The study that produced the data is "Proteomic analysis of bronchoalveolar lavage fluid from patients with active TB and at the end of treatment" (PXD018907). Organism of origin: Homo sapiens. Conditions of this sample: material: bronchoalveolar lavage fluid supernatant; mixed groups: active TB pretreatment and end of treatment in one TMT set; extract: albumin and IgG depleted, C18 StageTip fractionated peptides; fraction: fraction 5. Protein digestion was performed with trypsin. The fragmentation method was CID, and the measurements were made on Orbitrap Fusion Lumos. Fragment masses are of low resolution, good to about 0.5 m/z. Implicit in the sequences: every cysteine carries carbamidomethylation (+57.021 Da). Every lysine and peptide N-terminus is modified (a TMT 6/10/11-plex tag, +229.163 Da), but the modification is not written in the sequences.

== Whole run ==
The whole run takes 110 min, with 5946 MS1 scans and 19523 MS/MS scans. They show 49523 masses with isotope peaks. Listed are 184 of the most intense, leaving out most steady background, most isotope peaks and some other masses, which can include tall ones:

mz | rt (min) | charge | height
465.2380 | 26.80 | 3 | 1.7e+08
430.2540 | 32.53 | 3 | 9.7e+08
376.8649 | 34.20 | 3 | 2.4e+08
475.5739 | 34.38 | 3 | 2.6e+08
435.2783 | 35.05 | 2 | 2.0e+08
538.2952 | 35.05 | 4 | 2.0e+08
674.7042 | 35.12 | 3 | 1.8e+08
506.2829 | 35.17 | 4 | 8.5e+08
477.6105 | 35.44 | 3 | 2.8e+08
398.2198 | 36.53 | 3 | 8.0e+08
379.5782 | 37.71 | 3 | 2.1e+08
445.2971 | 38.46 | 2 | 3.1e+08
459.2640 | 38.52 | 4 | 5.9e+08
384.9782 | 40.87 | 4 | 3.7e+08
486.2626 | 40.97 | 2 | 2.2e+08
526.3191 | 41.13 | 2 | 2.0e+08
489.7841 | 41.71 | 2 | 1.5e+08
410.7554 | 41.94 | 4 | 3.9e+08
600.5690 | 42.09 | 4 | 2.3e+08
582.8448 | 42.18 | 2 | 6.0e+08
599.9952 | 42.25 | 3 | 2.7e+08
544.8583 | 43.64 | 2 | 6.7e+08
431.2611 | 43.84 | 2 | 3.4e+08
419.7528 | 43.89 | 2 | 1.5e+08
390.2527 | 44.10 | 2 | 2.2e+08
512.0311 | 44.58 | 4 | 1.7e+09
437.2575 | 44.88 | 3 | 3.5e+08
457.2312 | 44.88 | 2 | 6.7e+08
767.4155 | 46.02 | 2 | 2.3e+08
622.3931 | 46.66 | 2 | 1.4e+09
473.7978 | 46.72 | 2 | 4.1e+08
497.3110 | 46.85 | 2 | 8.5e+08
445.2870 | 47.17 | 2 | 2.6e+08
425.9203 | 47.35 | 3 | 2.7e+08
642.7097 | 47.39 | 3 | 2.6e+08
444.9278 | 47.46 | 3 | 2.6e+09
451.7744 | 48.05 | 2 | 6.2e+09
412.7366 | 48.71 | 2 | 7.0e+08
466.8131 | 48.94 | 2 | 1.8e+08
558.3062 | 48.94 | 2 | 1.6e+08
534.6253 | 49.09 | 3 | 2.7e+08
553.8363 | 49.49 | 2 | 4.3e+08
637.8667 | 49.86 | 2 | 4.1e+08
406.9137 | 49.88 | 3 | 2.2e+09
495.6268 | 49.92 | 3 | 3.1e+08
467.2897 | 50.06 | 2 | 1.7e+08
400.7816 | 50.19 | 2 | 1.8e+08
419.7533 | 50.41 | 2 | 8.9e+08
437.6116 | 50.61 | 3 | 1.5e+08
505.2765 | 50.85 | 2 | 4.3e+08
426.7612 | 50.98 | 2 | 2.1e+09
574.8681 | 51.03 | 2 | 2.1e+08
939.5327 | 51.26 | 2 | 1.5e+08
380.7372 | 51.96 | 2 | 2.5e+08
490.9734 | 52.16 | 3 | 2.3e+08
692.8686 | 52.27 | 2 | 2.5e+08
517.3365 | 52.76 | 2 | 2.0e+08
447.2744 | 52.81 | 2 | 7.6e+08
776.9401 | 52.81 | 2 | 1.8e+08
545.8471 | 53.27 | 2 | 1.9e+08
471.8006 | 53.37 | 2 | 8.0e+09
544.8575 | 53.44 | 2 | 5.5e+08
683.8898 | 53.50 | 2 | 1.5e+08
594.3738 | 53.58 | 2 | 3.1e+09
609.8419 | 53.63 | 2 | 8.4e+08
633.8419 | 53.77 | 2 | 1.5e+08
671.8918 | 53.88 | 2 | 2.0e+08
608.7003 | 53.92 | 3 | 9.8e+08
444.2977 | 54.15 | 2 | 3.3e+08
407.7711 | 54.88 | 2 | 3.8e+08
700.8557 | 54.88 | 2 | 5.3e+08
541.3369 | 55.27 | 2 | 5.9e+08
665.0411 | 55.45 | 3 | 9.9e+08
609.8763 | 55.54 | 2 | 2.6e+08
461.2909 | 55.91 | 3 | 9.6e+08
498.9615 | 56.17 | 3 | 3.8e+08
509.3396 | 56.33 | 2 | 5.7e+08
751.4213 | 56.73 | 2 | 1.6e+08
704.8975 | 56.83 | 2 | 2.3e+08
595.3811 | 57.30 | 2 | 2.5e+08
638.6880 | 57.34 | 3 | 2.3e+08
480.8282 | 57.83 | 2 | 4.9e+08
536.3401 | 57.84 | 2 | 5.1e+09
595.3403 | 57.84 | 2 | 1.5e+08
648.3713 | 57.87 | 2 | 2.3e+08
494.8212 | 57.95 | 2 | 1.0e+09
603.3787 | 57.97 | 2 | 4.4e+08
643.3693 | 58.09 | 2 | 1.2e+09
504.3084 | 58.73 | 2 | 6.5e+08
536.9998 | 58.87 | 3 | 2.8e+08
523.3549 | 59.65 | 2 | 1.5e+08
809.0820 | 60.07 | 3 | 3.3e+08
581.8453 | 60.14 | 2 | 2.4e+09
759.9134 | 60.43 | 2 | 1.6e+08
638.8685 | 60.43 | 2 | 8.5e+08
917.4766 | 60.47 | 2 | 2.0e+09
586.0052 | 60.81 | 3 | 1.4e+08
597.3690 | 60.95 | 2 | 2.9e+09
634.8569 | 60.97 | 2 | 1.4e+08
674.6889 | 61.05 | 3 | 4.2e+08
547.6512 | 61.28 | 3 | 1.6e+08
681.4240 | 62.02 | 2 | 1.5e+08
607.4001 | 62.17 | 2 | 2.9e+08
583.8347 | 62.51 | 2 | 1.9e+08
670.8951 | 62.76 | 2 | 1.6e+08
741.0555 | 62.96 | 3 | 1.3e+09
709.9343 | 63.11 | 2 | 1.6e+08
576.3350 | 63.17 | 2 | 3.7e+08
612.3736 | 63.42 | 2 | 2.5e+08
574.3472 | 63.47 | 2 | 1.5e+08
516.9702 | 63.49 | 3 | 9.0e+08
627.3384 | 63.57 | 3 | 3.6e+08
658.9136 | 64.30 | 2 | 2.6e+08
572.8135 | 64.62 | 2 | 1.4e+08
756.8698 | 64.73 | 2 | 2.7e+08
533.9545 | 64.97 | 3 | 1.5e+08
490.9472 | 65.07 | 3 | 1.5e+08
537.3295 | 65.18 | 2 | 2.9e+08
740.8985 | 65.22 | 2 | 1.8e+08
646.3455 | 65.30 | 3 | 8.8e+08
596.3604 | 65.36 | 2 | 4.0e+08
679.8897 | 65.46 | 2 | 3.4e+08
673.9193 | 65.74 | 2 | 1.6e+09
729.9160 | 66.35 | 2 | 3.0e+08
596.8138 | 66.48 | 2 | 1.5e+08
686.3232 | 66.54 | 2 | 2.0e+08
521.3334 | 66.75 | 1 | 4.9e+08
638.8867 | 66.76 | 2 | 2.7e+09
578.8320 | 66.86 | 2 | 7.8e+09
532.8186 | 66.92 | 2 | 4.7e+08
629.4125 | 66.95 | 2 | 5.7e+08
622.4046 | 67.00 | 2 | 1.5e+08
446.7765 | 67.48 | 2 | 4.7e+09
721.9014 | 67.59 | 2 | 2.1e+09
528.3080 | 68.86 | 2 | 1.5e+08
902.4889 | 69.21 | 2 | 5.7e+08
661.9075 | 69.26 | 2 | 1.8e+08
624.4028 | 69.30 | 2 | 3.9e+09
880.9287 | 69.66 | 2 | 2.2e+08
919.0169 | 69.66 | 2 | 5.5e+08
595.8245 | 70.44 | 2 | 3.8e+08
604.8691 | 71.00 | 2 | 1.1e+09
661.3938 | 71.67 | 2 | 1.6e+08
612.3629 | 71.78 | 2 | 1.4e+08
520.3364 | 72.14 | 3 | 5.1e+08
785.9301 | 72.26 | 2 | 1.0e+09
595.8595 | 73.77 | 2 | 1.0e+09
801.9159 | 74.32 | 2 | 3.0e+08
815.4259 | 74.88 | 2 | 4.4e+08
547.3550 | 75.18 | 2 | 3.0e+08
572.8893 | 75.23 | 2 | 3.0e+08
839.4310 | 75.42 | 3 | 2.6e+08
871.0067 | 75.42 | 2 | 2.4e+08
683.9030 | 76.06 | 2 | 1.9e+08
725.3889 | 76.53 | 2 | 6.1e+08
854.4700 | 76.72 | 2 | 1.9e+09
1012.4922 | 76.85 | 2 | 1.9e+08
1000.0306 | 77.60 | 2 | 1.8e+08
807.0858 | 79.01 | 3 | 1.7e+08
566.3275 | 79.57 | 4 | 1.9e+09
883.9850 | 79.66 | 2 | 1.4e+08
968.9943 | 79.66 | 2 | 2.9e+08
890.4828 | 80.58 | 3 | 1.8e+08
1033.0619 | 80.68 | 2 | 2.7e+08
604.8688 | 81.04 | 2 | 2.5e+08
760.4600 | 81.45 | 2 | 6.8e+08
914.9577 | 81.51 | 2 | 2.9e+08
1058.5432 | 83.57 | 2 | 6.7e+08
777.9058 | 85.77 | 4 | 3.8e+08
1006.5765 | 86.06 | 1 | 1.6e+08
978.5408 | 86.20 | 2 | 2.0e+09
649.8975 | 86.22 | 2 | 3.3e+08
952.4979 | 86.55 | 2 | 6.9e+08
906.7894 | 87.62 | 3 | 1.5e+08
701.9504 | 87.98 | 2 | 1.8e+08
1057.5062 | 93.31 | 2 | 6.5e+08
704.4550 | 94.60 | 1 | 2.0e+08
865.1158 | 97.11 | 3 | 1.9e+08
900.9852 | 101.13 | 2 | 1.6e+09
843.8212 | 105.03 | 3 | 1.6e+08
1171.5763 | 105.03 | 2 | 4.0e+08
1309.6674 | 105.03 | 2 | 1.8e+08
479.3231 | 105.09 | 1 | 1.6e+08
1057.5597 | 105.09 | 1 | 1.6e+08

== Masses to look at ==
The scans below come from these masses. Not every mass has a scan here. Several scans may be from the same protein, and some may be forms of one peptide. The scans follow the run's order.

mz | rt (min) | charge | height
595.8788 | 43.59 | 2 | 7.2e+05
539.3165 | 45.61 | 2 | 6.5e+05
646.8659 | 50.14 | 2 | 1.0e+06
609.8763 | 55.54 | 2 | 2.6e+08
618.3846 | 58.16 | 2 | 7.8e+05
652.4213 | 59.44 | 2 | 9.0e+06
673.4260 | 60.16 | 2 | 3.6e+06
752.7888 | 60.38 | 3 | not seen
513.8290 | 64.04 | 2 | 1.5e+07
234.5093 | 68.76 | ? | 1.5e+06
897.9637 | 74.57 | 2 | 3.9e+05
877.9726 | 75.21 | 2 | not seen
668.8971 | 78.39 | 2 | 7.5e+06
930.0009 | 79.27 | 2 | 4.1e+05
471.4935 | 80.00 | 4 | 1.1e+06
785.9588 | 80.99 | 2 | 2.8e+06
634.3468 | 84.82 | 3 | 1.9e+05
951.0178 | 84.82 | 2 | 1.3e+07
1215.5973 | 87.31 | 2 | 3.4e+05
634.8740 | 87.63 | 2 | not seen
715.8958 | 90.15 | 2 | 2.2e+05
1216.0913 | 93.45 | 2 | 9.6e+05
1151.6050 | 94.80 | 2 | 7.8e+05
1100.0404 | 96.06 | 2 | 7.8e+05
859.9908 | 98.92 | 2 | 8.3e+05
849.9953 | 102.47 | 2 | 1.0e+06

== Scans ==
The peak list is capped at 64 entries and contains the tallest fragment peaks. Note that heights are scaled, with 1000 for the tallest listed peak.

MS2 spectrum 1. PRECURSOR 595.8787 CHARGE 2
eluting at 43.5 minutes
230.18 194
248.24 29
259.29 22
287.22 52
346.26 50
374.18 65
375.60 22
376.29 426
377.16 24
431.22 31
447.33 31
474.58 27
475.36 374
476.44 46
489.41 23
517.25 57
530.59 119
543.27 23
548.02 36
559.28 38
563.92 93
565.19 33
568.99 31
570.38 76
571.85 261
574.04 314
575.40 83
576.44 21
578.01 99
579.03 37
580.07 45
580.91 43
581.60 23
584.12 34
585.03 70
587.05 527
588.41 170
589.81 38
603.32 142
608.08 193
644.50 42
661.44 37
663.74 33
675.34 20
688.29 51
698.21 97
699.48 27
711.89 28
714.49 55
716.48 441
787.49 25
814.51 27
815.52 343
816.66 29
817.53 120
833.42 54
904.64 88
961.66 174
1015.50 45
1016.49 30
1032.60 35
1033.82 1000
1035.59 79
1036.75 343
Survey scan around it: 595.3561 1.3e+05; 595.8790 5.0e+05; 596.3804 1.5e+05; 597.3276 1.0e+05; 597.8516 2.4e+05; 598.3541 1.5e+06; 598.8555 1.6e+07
Candidate peptides:
- GSTQIVK (prob. 0.98)
Fragment annotation:
- a1+, 259.29
- b1+, 287.22
- a2+, 346.26
- b2+, 374.18
- y1+, 376.29
- y1+ M+1, 377.16
- a3+, 447.33
- y2+, 475.36
- y2+ M+1, 476.44
- y3-H2O+, 570.38
- a4+, 575.40
- prec-H2O++, 587.05
- y3+, 588.41
- b4+, 603.32
- y4+, 716.48
- a6+, 787.49
- b6+, 815.52
- b6+ M+1, 816.66
- y5+, 817.53
- y6+, 904.64

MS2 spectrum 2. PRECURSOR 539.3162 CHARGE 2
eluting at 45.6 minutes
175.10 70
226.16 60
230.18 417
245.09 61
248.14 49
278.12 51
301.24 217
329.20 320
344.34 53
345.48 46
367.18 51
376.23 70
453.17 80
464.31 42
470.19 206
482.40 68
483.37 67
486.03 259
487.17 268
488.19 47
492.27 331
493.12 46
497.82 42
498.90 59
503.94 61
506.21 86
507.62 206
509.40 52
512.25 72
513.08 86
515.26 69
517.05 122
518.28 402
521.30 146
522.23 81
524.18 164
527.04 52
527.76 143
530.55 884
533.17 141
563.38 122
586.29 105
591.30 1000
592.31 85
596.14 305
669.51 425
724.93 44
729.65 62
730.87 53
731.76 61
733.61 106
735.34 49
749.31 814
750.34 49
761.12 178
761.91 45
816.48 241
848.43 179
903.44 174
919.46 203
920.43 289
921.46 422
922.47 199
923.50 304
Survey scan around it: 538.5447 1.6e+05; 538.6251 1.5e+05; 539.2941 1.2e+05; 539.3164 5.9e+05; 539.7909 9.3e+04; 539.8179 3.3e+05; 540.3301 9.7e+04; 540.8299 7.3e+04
Candidate peptides:
- VYVPQSR (prob. 0.90)
Fragment annotation:
- y1+, 175.10
- y2-NH3+, 245.09
- a1+, 301.24
- b1+, 329.20
- a2+, 464.31
- y4-NH3+, 470.19
- y4+, 487.17
- y4+ M+1, 488.19
- b2+, 492.27
- b2+ M+1, 493.12
- prec-H2O++, 530.55
- a3+, 563.38
- y5+, 586.29
- b3+, 591.30
- b3+ M+1, 592.31
- y6+, 749.31
- y6+ M+1, 750.34
- b5+, 816.48
- b6+, 903.44

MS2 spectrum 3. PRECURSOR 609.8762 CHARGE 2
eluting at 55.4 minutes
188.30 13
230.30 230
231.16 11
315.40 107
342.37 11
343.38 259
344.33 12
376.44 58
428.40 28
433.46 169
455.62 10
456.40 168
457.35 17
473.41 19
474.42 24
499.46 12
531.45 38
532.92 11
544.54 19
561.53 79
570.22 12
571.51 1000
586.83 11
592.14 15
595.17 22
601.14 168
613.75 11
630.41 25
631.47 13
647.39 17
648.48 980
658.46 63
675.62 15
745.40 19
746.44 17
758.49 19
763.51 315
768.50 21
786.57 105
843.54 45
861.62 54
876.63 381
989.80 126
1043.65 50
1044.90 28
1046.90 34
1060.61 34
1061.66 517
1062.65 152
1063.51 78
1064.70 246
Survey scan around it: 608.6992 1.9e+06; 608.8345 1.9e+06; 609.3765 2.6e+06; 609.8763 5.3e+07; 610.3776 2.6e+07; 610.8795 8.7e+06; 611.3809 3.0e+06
Candidate peptides:
- LLDSQGK (prob. 0.99)
Fragment annotation:
- a1+, 315.40
- b1+, 343.38
- y1+, 376.44
- a2+, 428.40
- y2+, 433.46
- b2+, 456.40
- b2+ M+1, 457.35
- y3+, 561.53
- b3+, 571.51
- prec-H2O++, 601.14
- y4-H2O+, 630.41
- y4+, 648.48
- b4+, 658.46
- y5+, 763.51
- b5-H2O+, 768.50
- b5+, 786.57
- b6+, 843.54
- y6+, 876.63

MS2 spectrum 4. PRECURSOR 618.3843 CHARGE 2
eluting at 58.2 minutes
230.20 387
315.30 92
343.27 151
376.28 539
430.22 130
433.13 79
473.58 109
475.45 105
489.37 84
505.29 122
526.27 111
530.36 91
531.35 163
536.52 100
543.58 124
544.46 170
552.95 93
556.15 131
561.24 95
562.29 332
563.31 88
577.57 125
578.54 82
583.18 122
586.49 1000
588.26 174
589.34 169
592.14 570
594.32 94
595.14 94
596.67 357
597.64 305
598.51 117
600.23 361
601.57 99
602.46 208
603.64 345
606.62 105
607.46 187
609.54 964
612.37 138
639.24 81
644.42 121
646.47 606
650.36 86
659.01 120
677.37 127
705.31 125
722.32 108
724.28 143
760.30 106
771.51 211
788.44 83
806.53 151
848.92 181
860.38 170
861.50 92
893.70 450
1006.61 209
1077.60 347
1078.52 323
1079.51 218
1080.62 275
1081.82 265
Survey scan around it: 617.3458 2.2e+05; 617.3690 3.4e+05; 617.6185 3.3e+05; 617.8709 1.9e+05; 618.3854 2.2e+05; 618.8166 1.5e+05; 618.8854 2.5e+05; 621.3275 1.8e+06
Candidate peptides:
- LSTLSEK (prob. 0.99)
Fragment annotation:
- a1+, 315.30
- b1+, 343.27
- y1+, 376.28
- b2+, 430.22
- y2+, 505.29
- b3+, 531.35
- y3+, 592.14
- prec-H2O++, 609.54
- b4+, 644.42
- y4+, 705.31
- y5-H2O+, 788.44
- y5+, 806.53
- b6+, 860.38
- b6+ M+1, 861.50
- y6+, 893.70

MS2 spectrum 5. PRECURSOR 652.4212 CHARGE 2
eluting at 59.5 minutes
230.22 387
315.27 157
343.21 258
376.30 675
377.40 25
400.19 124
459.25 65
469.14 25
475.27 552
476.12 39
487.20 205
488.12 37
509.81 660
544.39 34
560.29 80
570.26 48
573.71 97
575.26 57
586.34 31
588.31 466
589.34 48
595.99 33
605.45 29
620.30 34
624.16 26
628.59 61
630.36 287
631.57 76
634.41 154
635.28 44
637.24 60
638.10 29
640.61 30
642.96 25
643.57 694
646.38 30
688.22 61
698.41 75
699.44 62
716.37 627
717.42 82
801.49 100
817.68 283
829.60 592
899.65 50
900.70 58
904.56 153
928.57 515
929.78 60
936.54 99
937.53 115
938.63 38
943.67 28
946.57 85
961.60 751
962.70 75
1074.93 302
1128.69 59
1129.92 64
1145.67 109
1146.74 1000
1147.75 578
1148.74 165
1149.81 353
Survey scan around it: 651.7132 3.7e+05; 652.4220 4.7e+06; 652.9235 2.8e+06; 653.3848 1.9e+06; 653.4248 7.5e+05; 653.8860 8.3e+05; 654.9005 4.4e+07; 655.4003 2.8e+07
Against scan 1, the neutral mass is about 113.09 Da heavier. Recurring here: that scan's y1+, y2+, y5+ and y6+. Shifted by that mass: that scan's b1+ to 400.19 (b2+ here), b2+ to 487.20 (b3+ here), b6+ to 928.57 (b7+ here).
Candidate peptides:
- LGSTQIVK (prob. 0.99)
Fragment annotation:
- a1+, 315.27
- b1+, 343.21
- y1+, 376.30
- y1+ M+1, 377.40
- b2+, 400.19
- a3+, 459.25
- y2+, 475.27
- y2+ M+1, 476.12
- b3+, 487.20
- b3+ M+1, 488.12
- a4+, 560.29
- b4-H2O+, 570.26
- b4+ or y3+, 588.31
- prec-H2O++, 643.57
- y4+ or b5+, 716.37
- a6+, 801.49
- y5+, 817.68
- b6+, 829.60
- y6+, 904.56
- b7+, 928.57
- y7-H2O+, 943.67
- y7+, 961.60
- y7+ M+1, 962.70

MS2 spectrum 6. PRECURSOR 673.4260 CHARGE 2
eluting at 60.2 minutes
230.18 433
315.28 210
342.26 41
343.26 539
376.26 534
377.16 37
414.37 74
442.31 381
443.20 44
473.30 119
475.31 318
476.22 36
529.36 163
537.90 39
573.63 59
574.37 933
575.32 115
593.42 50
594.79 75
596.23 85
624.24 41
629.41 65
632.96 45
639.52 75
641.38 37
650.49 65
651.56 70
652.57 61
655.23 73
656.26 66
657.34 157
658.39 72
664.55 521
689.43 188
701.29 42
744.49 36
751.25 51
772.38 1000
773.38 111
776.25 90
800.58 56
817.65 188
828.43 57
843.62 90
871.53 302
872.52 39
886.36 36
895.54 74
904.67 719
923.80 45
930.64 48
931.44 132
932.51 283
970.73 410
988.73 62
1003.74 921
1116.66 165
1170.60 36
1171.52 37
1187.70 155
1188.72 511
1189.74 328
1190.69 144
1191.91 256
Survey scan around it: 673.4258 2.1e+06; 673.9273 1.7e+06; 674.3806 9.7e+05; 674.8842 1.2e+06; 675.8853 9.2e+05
Candidate peptides:
- IVSQDVVK (prob. 0.99)
Fragment annotation:
- a1+, 315.28
- b1+, 343.26
- y1+, 376.26
- y1+ M+1, 377.16
- a2+, 414.37
- b2+, 442.31
- b2+ M+1, 443.20
- y2+, 475.31
- y2+ M+1, 476.22
- b3+, 529.36
- y3+, 574.37
- y3+ M+1, 575.32
- a4+, 629.41
- b4-H2O+, 639.52
- b4+, 657.34
- b4+ M+1, 658.39
- prec-H2O++, 664.55
- y4+, 689.43
- a5+, 744.49
- b5+, 772.38
- b5+ M+1, 773.38
- y5+, 817.65
- b6+, 871.53
- b6+ M+1, 872.52
- y6+, 904.67
- y7+, 1003.74

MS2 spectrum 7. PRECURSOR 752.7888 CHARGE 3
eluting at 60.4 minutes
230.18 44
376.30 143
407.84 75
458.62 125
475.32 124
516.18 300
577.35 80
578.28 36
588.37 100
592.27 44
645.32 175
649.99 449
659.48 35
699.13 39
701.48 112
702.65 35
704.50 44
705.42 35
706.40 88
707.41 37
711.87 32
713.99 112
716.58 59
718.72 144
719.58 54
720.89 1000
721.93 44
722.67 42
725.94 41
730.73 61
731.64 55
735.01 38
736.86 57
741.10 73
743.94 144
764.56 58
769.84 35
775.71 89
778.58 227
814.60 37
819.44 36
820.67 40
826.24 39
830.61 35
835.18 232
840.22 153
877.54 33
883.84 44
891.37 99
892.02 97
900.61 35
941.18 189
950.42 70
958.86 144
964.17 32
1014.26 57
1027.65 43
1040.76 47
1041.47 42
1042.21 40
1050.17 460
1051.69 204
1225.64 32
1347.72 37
Candidate peptides:
- QVKPSANDQELLVK (prob. 0.99)
Fragment annotation:
- y1+, 376.30
- b3++, 407.84
- y2+, 475.32
- y3+, 588.37
- b7++, 592.27
- b8++, 649.99
- y4+, 701.48
- y4+ M+1, 702.65
- b9++, 713.99
- b10++, 778.58
- b3+, 814.60
- y5+, 830.61
- b11++, 835.18
- b12++ or y12-H2O++, 891.37
- y12++, 900.61
- b13++ or y13-H2O++, 941.18
- b6-H2O+, 1051.69

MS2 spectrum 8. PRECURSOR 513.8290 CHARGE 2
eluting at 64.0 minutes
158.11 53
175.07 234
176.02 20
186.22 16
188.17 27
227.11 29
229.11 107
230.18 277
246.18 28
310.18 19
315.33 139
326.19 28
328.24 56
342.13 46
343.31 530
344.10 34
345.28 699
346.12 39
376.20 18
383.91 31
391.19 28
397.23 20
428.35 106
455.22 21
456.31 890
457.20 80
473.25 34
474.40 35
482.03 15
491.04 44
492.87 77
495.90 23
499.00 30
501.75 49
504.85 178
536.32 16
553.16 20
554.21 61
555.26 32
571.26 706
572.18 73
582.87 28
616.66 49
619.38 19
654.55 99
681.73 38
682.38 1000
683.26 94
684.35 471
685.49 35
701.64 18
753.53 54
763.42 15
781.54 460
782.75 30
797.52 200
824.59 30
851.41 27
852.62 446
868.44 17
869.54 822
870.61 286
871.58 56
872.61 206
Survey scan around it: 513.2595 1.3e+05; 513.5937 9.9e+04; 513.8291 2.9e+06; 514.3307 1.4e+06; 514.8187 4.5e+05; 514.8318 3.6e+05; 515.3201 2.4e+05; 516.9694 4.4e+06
Candidate peptides:
- LIPEVAR (prob. 0.99)
Fragment annotation:
- y1-NH3+, 158.11
- y1+, 175.07
- y2-NH3+, 229.11
- y2+, 246.18
- a1+, 315.33
- y3-NH3+, 328.24
- b1+, 343.31
- y3+, 345.28
- a2+, 428.35
- b2+, 456.31
- prec-H2O++, 504.85
- y5-NH3+, 554.21
- y5+, 571.26
- y5+ M+1, 572.18
- b4+, 682.38
- b4+ M+1, 683.26
- y6+, 684.35
- y6+ M+1, 685.49
- a5+, 753.53
- b5-H2O+, 763.42
- b5+, 781.54
- b6+, 852.62

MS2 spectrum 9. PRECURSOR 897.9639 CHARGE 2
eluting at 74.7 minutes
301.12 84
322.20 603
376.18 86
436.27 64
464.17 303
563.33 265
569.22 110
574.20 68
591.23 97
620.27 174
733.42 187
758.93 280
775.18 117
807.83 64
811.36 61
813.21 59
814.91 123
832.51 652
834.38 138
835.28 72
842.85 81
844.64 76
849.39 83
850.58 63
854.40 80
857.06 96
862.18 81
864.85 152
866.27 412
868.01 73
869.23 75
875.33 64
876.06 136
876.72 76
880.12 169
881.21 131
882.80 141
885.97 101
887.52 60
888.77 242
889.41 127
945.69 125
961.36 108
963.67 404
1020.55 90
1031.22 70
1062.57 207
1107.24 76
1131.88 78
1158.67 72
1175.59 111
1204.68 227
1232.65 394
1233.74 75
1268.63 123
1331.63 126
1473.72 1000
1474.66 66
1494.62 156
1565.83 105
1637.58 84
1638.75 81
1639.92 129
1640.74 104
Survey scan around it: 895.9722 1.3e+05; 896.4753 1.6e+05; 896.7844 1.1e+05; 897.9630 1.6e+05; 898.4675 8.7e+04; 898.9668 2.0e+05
Candidate peptides:
- AYVGLTEGPSPGDFR (prob. 0.99)
Fragment annotation:
- b1+, 301.12
- y2+, 322.20
- a2+, 436.27
- b2+, 464.17
- b3+, 563.33
- y5-NH3+, 574.20
- y5+, 591.23
- b4+, 620.27
- b5+, 733.42
- y7+, 775.18
- y8+, 832.51
- b6+, 834.38
- b6+ M+1, 835.28
- prec-H2O++, 888.77
- y9+, 961.36
- b7+, 963.67
- b8+, 1020.55
- y10+, 1062.57
- y11-NH3+, 1158.67
- y11+, 1175.59
- b10+, 1204.68
- y12+, 1232.65
- y12+ M+1, 1233.74
- y13+, 1331.63
- b13+, 1473.72
- b13+ M+1, 1474.66
- y14+, 1494.62

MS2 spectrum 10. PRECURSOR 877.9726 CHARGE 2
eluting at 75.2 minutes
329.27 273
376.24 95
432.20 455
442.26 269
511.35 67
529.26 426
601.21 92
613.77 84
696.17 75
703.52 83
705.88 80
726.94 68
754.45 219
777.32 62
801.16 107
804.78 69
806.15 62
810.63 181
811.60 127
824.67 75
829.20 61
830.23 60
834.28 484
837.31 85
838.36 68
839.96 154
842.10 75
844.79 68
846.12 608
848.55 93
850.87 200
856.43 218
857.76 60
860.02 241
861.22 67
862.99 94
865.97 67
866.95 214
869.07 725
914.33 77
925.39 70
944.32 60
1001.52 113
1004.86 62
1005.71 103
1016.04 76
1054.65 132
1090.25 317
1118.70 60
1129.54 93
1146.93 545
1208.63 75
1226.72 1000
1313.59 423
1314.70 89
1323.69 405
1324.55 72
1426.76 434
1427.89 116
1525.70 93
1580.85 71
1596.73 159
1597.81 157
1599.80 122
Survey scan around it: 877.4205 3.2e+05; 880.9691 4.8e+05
Candidate peptides:
- VLSPQGGGPWDSVAR (prob. 0.99)
Fragment annotation:
- b1+, 329.27
- y4+, 432.20
- b2+, 442.26
- b3-H2O+, 511.35
- b3+, 529.26
- y12++, 613.77
- b5+, 754.45
- prec-H2O++, 869.07
- b8+, 925.39
- y9+, 944.32
- y10+, 1001.52
- y11+, 1129.54
- y12+, 1226.72
- y13+, 1313.59
- y13+ M+1, 1314.70
- b11+, 1323.69
- b11+ M+1, 1324.55
- y14+, 1426.76
- y14+ M+1, 1427.89
- b14+, 1580.85

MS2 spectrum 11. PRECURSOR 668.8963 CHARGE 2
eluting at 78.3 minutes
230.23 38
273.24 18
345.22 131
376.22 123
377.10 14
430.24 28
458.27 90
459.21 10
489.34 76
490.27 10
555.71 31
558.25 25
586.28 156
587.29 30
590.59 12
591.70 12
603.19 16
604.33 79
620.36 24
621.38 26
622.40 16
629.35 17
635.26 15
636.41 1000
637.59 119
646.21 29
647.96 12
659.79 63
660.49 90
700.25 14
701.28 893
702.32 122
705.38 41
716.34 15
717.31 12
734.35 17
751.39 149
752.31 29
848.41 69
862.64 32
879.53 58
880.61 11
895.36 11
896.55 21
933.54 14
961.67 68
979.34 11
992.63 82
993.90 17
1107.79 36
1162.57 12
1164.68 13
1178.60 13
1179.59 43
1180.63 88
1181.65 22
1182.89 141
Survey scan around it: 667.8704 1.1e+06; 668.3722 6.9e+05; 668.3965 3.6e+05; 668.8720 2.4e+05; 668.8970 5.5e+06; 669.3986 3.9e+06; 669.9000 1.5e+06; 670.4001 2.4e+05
Candidate peptides:
- DLQN[Deamidated]FLK (prob. 0.98)
Fragment annotation:
- b1+, 345.22
- y1+, 376.22
- y1+ M+1, 377.10
- a2+, 430.24
- b2+, 458.27
- b2+ M+1, 459.21
- y2+, 489.34
- y2+ M+1, 490.27
- a3+, 558.25
- b3+, 586.28
- b3+ M+1, 587.29
- y3+, 636.41
- y3+ M+1, 637.59
- prec-H2O++, 659.79
- b4+, 701.28
- b4+ M+1, 702.32
- y4+, 751.39
- y4+ M+1, 752.31
- b5+, 848.41
- y5+, 879.53
- y5+ M+1, 880.61
- b6+, 961.67
- y6+, 992.63

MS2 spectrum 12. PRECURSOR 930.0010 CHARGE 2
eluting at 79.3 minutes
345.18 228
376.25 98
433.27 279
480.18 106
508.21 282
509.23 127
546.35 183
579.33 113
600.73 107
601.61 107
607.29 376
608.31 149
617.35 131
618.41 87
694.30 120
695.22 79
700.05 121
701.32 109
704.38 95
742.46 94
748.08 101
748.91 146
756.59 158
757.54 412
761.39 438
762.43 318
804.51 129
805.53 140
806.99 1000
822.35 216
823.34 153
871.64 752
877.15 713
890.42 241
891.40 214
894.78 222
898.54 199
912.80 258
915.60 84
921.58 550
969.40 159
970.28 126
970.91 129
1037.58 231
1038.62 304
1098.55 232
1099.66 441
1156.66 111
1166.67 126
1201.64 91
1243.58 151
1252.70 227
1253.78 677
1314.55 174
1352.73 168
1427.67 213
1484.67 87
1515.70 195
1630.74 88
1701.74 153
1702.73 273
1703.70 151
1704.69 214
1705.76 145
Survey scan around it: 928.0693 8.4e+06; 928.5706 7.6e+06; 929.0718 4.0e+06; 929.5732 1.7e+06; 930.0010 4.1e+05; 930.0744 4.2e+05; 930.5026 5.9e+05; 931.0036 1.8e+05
Candidate peptides:
- DYVSQFEGSALGK (prob. 0.99)
Fragment annotation:
- b1+, 345.18
- y1+, 376.25
- y2+, 433.27
- a2+, 480.18
- b2+, 508.21
- b2+ M+1, 509.23
- y3+, 546.35
- a3+, 579.33
- b3+, 607.29
- b3+ M+1, 608.31
- y4+, 617.35
- b4+, 694.30
- y5+, 704.38
- y6+, 761.39
- b5-H2O+, 804.51
- b5+, 822.35
- y7+, 890.42
- b6+, 969.40
- b6+ M+1, 970.28
- y8+, 1037.58
- b7+, 1098.55
- y10+, 1252.70

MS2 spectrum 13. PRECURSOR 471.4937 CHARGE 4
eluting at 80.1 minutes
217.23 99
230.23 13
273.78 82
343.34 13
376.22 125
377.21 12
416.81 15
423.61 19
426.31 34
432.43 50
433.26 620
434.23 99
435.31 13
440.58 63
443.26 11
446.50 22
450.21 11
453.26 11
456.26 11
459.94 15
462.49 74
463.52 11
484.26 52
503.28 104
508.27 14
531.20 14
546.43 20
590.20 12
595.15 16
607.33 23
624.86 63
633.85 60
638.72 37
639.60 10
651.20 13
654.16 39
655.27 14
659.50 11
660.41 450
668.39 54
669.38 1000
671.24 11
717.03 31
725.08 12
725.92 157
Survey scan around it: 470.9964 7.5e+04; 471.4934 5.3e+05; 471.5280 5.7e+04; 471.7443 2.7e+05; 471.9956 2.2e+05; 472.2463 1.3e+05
Compared with scan 12, the neutral mass is about 23.96 Da heavier. Recurring here: scan 12's b3+, y1+ and y2+.
Candidate peptides:
- DYVSQFEGSALGK with an aluminium ion in place of three protons (+23.958 Da) (unlocalised) (prob. 0.90)
Fragment annotation:
- y2++, 217.23
- y3++, 273.78
- y1+, 376.22
- y1+ M+1, 377.21
- y2+, 433.26
- y2+ M+1, 434.23
- b3+, 607.33
- b9-H2O++, 624.86
- b9++, 633.85
- y10++, 638.72
- b10-H2O++, 660.41
- b10++, 669.38
- b11-H2O++, 717.03
- b11++, 725.92

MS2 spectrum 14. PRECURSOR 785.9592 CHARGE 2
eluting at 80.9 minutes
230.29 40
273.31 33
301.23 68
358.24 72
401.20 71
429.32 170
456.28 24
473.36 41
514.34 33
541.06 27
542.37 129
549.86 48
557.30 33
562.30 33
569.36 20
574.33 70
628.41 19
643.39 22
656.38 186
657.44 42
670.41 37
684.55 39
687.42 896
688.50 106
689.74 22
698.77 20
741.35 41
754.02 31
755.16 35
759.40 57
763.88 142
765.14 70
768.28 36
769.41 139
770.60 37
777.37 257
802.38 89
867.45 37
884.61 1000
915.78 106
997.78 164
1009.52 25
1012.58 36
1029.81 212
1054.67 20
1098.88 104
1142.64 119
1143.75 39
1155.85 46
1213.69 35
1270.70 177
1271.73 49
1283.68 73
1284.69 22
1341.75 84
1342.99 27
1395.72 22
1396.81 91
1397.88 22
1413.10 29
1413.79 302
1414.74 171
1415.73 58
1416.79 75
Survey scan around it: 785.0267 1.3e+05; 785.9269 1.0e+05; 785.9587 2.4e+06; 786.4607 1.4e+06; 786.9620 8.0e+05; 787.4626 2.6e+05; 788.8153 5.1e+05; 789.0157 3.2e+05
Candidate peptides:
- AGALNLDITGQLR (prob. 0.99)
Fragment annotation:
- a1+, 273.31
- b1+, 301.23
- b2+, 358.24
- a3+, 401.20
- b3+, 429.32
- y4-NH3+, 456.28
- y4+, 473.36
- a4+, 514.34
- b4+, 542.37
- y5-NH3+, 557.30
- y5+, 574.33
- a5+, 628.41
- b5+, 656.38
- b5+ M+1, 657.44
- y6-NH3+, 670.41
- y6+, 687.42
- y6+ M+1, 688.50
- b6+, 769.41
- b6+ M+1, 770.60
- y7+, 802.38
- b7-NH3+, 867.45
- b7+, 884.61
- b8+, 997.78
- y9-NH3+, 1012.58
- y10+, 1142.64
- y10+ M+1, 1143.75
- y11+, 1213.69
- y12+, 1270.70
- y12+ M+1, 1271.73
- b11+, 1283.68
- b11+ M+1, 1284.69
- b12+, 1396.81
- b12+ M+1, 1397.88

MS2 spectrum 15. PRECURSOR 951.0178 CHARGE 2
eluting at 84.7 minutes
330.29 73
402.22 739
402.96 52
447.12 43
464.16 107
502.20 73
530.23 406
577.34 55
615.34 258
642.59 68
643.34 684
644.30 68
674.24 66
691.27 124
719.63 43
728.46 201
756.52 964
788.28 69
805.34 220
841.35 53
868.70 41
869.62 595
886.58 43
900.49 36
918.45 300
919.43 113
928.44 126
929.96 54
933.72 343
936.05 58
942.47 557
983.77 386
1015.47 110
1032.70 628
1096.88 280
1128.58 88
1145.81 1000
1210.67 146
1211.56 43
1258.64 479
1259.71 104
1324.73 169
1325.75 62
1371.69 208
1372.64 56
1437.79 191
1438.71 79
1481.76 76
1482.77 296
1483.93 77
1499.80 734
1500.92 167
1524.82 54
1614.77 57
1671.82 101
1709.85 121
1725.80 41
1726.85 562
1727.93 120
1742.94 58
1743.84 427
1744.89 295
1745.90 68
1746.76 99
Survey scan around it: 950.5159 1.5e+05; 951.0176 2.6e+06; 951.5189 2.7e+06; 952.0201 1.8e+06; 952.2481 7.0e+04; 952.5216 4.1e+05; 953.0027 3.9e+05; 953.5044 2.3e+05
Candidate peptides:
- GDQLILNLNNISSDR (prob. 0.99)
Fragment annotation:
- b2+, 402.22
- y4-NH3+, 447.12
- y4+, 464.16
- a3+, 502.20
- b3+, 530.23
- y5+, 577.34
- a4+, 615.34
- b4+, 643.34
- b4+ M+1, 644.30
- y6-NH3+, 674.24
- y6+, 691.27
- a5+, 728.46
- b5+, 756.52
- y7-NH3+, 788.28
- y7+, 805.34
- b6+, 869.62
- y8-H2O+, 900.49
- y8+, 918.45
- y8+ M+1, 919.43
- prec-H2O++, 942.47
- y9-NH3+, 1015.47
- y9+, 1032.70
- y10-NH3+, 1128.58
- y10+, 1145.81
- b9+, 1210.67
- b9+ M+1, 1211.56
- y11+, 1258.64
- y11+ M+1, 1259.71
- b10+, 1324.73
- b10+ M+1, 1325.75
- y12+, 1371.69
- y12+ M+1, 1372.64
- b11+, 1437.79
- b11+ M+1, 1438.71
- y13-H2O+, 1481.76
- y13-NH3+, 1482.77
- y13-NH3+ M+1, 1483.93
- y13+, 1499.80
- y13+ M+1, 1500.92
- b12+, 1524.82
- y14+, 1614.77
- b14-NH3+, 1709.85
- b14+, 1726.85
- b14+ M+1, 1727.93

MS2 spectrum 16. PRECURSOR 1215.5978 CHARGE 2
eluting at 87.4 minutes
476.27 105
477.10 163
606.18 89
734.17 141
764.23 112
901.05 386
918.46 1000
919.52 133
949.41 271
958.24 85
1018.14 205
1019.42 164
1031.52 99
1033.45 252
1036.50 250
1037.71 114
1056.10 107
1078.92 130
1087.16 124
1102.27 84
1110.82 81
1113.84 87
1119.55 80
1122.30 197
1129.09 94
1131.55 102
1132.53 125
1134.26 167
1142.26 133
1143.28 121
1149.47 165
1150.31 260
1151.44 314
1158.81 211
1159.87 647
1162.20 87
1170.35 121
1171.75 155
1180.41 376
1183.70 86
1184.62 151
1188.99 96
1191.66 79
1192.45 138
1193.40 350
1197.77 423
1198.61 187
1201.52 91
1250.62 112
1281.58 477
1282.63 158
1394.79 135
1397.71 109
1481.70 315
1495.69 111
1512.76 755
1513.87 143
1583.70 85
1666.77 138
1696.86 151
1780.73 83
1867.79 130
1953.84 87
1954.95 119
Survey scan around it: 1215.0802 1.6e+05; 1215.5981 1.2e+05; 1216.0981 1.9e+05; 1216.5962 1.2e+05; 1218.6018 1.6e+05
Candidate peptides:
- VFSSNGQSITFDAIQEACAR (prob. 0.99)
Fragment annotation:
- b2+, 476.27
- y4+, 477.10
- y5+, 606.18
- y6+, 734.17
- y8+, 918.46
- y8+ M+1, 919.52
- b7+, 949.41
- b8-NH3+, 1019.42
- y9+, 1033.45
- b8+, 1036.50
- b9-H2O+, 1131.55
- b9-NH3+, 1132.53
- b9+, 1149.47
- y10+, 1180.41
- b10+, 1250.62
- y11+, 1281.58
- y11+ M+1, 1282.63
- y12+, 1394.79
- b11+, 1397.71
- y13+, 1481.70
- b12-NH3+, 1495.69
- b12+, 1512.76
- b12+ M+1, 1513.87
- b13+, 1583.70
- y15+, 1666.77
- b14+, 1696.86
- y16+, 1780.73
- y17+, 1867.79
- b16+, 1953.84
- y18+, 1954.95

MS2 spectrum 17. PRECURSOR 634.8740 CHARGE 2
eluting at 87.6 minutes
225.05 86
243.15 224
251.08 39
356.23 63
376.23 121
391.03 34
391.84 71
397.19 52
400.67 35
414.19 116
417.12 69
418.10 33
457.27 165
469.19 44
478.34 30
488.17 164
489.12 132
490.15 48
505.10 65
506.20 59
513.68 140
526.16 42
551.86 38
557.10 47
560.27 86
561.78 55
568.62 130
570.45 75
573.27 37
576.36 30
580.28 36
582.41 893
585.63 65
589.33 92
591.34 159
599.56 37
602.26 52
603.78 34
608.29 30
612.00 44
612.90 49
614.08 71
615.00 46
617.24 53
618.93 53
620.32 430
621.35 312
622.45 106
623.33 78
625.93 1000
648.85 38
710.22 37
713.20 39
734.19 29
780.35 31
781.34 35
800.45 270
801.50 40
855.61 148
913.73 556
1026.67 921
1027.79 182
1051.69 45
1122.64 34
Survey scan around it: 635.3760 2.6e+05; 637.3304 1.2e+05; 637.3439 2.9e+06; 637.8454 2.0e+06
Candidate peptides:
- NIITEIIHS (prob. 0.99)
Fragment annotation:
- y2-H2O+, 225.05
- y2+, 243.15
- y3+, 356.23
- b2+, 457.27
- b3+, 570.45
- y5-H2O+, 580.28
- b8++, 582.41
- prec-H2O++, 625.93
- b5+, 800.45
- b5+ M+1, 801.50
- b6+, 913.73
- b7+, 1026.67
- b7+ M+1, 1027.79

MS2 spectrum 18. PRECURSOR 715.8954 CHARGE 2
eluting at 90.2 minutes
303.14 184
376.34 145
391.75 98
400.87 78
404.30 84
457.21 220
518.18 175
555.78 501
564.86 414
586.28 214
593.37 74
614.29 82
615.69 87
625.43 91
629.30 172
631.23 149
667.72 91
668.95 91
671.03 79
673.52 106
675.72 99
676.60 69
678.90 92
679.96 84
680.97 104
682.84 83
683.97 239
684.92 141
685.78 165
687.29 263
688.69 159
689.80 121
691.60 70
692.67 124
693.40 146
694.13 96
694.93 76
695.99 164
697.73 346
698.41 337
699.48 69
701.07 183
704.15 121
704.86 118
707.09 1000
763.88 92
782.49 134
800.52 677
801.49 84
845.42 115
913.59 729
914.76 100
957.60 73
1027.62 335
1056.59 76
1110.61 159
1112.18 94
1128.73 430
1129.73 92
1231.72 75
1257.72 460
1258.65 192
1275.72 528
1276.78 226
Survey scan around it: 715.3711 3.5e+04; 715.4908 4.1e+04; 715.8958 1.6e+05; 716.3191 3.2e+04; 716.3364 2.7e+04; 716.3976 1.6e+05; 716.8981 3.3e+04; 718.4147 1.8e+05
Candidate peptides:
- NIETIINTFH (prob. 0.99)
Fragment annotation:
- y2+, 303.14
- y3+, 404.30
- b2+, 457.21
- y4+, 518.18
- b3+, 586.28
- y5-NH3+, 614.29
- y5+, 631.23
- b4+, 687.29
- prec-H2O++, 707.09
- b5-H2O+, 782.49
- b5+, 800.52
- b5+ M+1, 801.49
- y7+, 845.42
- b6+, 913.59
- b6+ M+1, 914.76
- y8-NH3+, 957.60
- b7+, 1027.62
- b8-H2O+, 1110.61
- b8+, 1128.73
- b8+ M+1, 1129.73
- b9-H2O+, 1257.72
- b9+, 1275.72
- b9+ M+1, 1276.78

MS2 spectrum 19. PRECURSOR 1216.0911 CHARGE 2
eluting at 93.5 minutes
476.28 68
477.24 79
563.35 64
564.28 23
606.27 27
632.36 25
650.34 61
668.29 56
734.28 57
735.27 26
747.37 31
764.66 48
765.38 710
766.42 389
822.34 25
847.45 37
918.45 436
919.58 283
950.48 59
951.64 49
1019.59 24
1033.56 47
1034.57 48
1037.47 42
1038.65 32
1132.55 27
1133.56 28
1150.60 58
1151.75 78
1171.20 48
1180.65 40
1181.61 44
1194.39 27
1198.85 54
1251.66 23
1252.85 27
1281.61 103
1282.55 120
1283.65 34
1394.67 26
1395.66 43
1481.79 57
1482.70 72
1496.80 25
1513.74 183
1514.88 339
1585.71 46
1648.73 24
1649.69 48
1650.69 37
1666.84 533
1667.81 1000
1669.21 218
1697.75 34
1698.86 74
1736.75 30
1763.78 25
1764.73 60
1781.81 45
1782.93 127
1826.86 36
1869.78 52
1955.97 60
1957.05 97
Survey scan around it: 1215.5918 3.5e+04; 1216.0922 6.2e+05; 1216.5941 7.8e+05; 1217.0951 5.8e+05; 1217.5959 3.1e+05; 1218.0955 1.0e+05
Against scan 16, this peptide measures about 0.99 Da heavier. The peaks in common include scan 16's y6+, y8+, y9+, y10+, y11+, y12+, y13+ and y15+.
Candidate peptides:
- VFSSN[Deamidated]GQSITFDAIQEACAR (prob. 0.99)
Fragment annotation:
- b2+, 476.28
- y4+, 477.24
- b3+, 563.35
- b3+ M+1, 564.28
- y5+, 606.27
- b4-H2O+, 632.36
- b4+, 650.34
- y6+, 734.28
- y6+ M+1, 735.27
- b5-H2O+, 747.37
- b5+, 765.38
- b5+ M+1, 766.42
- b6+, 822.34
- y7+, 847.45
- y8+, 918.45
- y8+ M+1, 919.58
- b7+, 950.48
- b8-H2O+, 1019.59
- y9+, 1033.56
- b8+, 1037.47
- b8+ M+1, 1038.65
- b9-H2O+, 1132.55
- b9-NH3+, 1133.56
- b9+, 1150.60
- y10+, 1180.65
- b10+, 1251.66
- y11+, 1281.61
- y12+, 1394.67
- y13+, 1481.79
- b12-NH3+, 1496.80
- b12+, 1513.74
- y15-H2O+, 1648.73
- y15-NH3+, 1649.69
- y15-NH3+ M+1, 1650.69
- y15+, 1666.84
- b14+, 1697.75
- y16-H2O+, 1763.78
- y16-NH3+, 1764.73
- y16+, 1781.81
- y18+, 1955.97

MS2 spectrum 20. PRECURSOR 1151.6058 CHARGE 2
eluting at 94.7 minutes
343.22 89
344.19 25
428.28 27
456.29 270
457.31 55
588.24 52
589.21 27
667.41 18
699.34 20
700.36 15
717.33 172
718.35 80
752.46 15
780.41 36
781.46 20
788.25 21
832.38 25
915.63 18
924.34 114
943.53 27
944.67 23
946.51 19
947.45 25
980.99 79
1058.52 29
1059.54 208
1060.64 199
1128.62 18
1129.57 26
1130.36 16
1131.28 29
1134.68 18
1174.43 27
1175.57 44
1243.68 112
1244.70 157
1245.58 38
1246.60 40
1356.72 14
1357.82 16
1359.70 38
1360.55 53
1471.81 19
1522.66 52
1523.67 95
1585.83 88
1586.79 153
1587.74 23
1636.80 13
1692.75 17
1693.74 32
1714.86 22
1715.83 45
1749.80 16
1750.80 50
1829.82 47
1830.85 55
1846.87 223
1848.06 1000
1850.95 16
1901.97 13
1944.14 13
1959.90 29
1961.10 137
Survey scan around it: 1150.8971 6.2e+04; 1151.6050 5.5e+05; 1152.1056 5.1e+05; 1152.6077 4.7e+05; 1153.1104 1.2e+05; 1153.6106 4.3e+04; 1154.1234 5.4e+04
Candidate peptides:
- IIPGGIYNADLNDEWVQR (prob. 0.99)
Fragment annotation:
- b1+, 343.22
- a2+, 428.28
- b2+, 456.29
- b2+ M+1, 457.31
- y4+, 588.24
- y4+ M+1, 589.21
- b5+, 667.41
- y5-H2O+, 699.34
- y5+, 717.33
- y5+ M+1, 718.35
- b6+, 780.41
- b6+ M+1, 781.46
- y6+, 832.38
- y16++, 924.34
- b7+, 943.53
- y7+, 946.51
- y8+, 1059.54
- b9+, 1128.62
- y9+, 1174.43
- b10+, 1243.68
- b11+, 1356.72
- y11+, 1359.70
- y12+, 1522.66
- b13+, 1585.83
- b14+, 1714.86
- y16-NH3+, 1829.82
- y16-NH3+ M+1, 1830.85
- y16+, 1846.87
- y17+, 1959.90

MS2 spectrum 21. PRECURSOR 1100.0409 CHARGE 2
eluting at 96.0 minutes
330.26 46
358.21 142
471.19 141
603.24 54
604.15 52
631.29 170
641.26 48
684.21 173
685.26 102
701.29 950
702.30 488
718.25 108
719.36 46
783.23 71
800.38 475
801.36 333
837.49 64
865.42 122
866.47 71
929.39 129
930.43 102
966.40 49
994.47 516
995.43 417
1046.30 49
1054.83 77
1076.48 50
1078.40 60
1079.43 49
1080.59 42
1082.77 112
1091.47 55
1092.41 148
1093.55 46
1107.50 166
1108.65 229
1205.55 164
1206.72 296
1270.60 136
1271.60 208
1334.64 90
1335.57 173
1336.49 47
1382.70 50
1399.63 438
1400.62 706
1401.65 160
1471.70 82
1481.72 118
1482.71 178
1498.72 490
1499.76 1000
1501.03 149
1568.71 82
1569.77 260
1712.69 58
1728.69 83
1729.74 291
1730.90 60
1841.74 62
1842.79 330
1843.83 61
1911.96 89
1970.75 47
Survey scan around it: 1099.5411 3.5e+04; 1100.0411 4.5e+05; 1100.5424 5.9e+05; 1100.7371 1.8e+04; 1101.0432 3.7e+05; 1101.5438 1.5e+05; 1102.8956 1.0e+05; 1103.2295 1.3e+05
Candidate peptides:
- QLCSFEIYEVPWENR (prob. 0.99)
Fragment annotation:
- a1+, 330.26
- b1+, 358.21
- b2+, 471.19
- b3+, 631.29
- y5-NH3+, 684.21
- y5+, 701.29
- y5+ M+1, 702.30
- b4+, 718.25
- b4+ M+1, 719.36
- y6-NH3+, 783.23
- y6+, 800.38
- a5+, 837.49
- b5+, 865.42
- b5+ M+1, 866.47
- y7+, 929.39
- a6+, 966.40
- b6+, 994.47
- b6+ M+1, 995.43
- y8+, 1092.41
- y8+ M+1, 1093.55
- b7+, 1107.50
- y9+, 1205.55
- b8+, 1270.60
- y10+, 1334.64
- b9-NH3+, 1382.70
- b9+, 1399.63
- y11+ or b10-NH3+, 1481.72
- b10+, 1498.72
- y12+, 1568.71
- y13+, 1728.69
- y14+, 1841.74

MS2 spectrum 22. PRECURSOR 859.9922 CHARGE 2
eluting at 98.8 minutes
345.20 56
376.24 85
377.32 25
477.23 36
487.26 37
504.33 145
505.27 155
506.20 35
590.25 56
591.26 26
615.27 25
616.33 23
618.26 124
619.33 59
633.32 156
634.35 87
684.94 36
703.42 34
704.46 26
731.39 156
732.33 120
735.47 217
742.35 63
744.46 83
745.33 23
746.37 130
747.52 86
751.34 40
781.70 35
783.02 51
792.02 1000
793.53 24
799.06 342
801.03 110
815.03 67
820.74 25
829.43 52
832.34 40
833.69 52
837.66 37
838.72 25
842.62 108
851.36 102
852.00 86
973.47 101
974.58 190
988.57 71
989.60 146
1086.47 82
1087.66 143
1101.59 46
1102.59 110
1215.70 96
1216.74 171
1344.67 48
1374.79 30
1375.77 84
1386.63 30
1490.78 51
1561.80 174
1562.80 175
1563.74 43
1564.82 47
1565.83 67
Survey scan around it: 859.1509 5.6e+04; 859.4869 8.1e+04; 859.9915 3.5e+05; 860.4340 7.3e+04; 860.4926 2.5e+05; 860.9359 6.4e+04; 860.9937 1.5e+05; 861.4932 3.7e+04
Candidate peptides:
- DCLLELIEQK (prob. 0.99)
Fragment annotation:
- b1+, 345.20
- y1+, 376.24
- y1+ M+1, 377.32
- a2+, 477.23
- y2+, 504.33
- b2+, 505.27
- b2+ M+1, 506.20
- a3+, 590.25
- y3-H2O+, 615.27
- b3+, 618.26
- b3+ M+1, 619.33
- y3+, 633.32
- a4+, 703.42
- b4+, 731.39
- y4+, 746.37
- a5+, 832.34
- b6+, 973.47
- y6+, 988.57
- b7+, 1086.47
- y7+, 1101.59
- b8+, 1215.70
- y9+, 1374.79

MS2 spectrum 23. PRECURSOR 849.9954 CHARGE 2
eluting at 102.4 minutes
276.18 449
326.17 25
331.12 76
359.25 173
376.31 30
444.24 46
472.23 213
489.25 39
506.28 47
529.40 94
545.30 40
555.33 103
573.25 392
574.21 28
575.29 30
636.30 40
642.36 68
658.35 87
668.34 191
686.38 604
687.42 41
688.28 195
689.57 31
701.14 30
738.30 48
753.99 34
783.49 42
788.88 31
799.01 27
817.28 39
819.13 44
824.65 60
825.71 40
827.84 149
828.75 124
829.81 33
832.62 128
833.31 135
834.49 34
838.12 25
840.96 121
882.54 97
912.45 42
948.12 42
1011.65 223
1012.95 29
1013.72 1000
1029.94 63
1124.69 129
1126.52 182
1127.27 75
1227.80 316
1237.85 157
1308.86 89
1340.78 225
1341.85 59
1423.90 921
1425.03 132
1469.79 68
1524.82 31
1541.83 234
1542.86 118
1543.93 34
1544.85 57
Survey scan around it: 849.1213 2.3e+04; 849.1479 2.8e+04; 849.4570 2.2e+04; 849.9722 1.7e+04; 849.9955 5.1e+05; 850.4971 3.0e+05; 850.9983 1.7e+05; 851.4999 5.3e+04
Candidate peptides:
- ELTLPVELLADTR (prob. 0.99)
Fragment annotation:
- y2+, 276.18
- a1+, 331.12
- b1+, 359.25
- b2+, 472.23
- a3+, 545.30
- b3-H2O+, 555.33
- b3+, 573.25
- b3+ M+1, 574.21
- y5+, 575.29
- a4+, 658.35
- b4-H2O+, 668.34
- b4+, 686.38
- b4+ M+1, 687.42
- y6+, 688.28
- b5+, 783.49
- y7+, 817.28
- prec-H2O++, 840.96
- b6+, 882.54
- b7+, 1011.65
- y9+, 1013.72
- b8+, 1124.69
- y10+, 1126.52
- y11+, 1227.80
- b9+, 1237.85
- b10+, 1308.86
- y12+, 1340.78
- y12+ M+1, 1341.85
- b11+, 1423.90
- b11+ M+1, 1425.03
- b12+, 1524.82

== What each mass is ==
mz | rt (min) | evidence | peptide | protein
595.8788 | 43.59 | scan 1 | GSTQIVK | BPIFB1 (or a close relative)
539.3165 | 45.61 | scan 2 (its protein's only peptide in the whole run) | VYVPQSR | CFHR3 (or a close relative) (rests on one peptide)
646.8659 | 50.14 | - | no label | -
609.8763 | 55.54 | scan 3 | LLDSQGK | BPIFB1 (or a close relative)
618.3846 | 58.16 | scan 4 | LSTLSEK | APOA1
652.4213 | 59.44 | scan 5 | LGSTQIVK | BPIFB1
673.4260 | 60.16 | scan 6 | IVSQDVVK | BPIFB1
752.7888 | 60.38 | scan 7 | QVKPSANDQELLVK | BPIFB1
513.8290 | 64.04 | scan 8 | LIPEVAR | BPIFB2
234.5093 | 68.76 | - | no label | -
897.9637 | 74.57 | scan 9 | AYVGLTEGPSPGDFR | SFTPA1 (or a close relative)
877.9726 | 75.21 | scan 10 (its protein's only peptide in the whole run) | VLSPQGGGPWDSVAR | AGER (rests on one peptide)
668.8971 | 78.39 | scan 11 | DLQN[Deamidated]FLK | S100A9
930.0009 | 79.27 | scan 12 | DYVSQFEGSALGK | APOA1
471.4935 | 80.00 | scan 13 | DYVSQFEGSALGK and an aluminium ion in place of three protons (+23.958 Da), position not fixed by the fragments | APOA1
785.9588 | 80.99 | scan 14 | AGALNLDITGQLR | BPIFB2
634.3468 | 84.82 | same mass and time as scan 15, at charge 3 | GDQLILNLNNISSDR | BPIFB1
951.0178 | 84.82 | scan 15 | GDQLILNLNNISSDR | BPIFB1
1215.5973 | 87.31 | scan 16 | VFSSNGQSITFDAIQEACAR | SFTPA1 (or a close relative)
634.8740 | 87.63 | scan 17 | NIITEIIHS | BPIFB1
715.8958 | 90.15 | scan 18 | NIETIINTFH | S100A9
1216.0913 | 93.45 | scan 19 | VFSSN[Deamidated]GQSITFDAIQEACAR | SFTPA1 (or a close relative)
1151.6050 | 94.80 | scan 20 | IIPGGIYNADLNDEWVQR | CST1
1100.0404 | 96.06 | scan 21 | QLCSFEIYEVPWENR | CST1
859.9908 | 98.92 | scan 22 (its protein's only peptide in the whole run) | DCLLELIEQK | QNG1 (rests on one peptide)
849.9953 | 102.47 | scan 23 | ELTLPVELLADTR | BPIFB2

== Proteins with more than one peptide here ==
- Scans 1, 3, 5, 6, 7, 15 and 17: 7 peptides of BPI fold-containing family B member 1 (BPIFB1, Q8TDL5). These scans cover residues 98-111, 252-258, 283-290, 332-339, 392-406 and 424-432 of its 484 residues. 2 of the peptides could also come from a close relative.
- Scans 4, 12 and 13: 2 peptides of Apolipoprotein A-I (APOA1, P02647). These scans cover residues 52-64 and 224-230 of its 267 residues.
- Scans 8, 14 and 23: 3 peptides of BPI fold-containing family B member 2 (BPIFB2, Q8N4F0). These scans cover residues 109-121, 274-286 and 300-306 of its 458 residues.
- Scans 9, 16 and 19: 2 peptides of Pulmonary surfactant-associated protein A1 (SFTPA1, Q8IWL2). These scans cover residues 138-157 and 185-199 of its 248 residues. Each could also come from a close relative.
- Scans 11 and 18: 2 peptides of Protein S100-A9 (S100A9, P06702). These scans cover residues 11-20 and 44-50 of its 114 residues.
- Scans 20 and 21: 2 peptides of Cystatin-SN (CST1, P01037). These scans cover residues 29-46 and 116-130 of its 141 residues.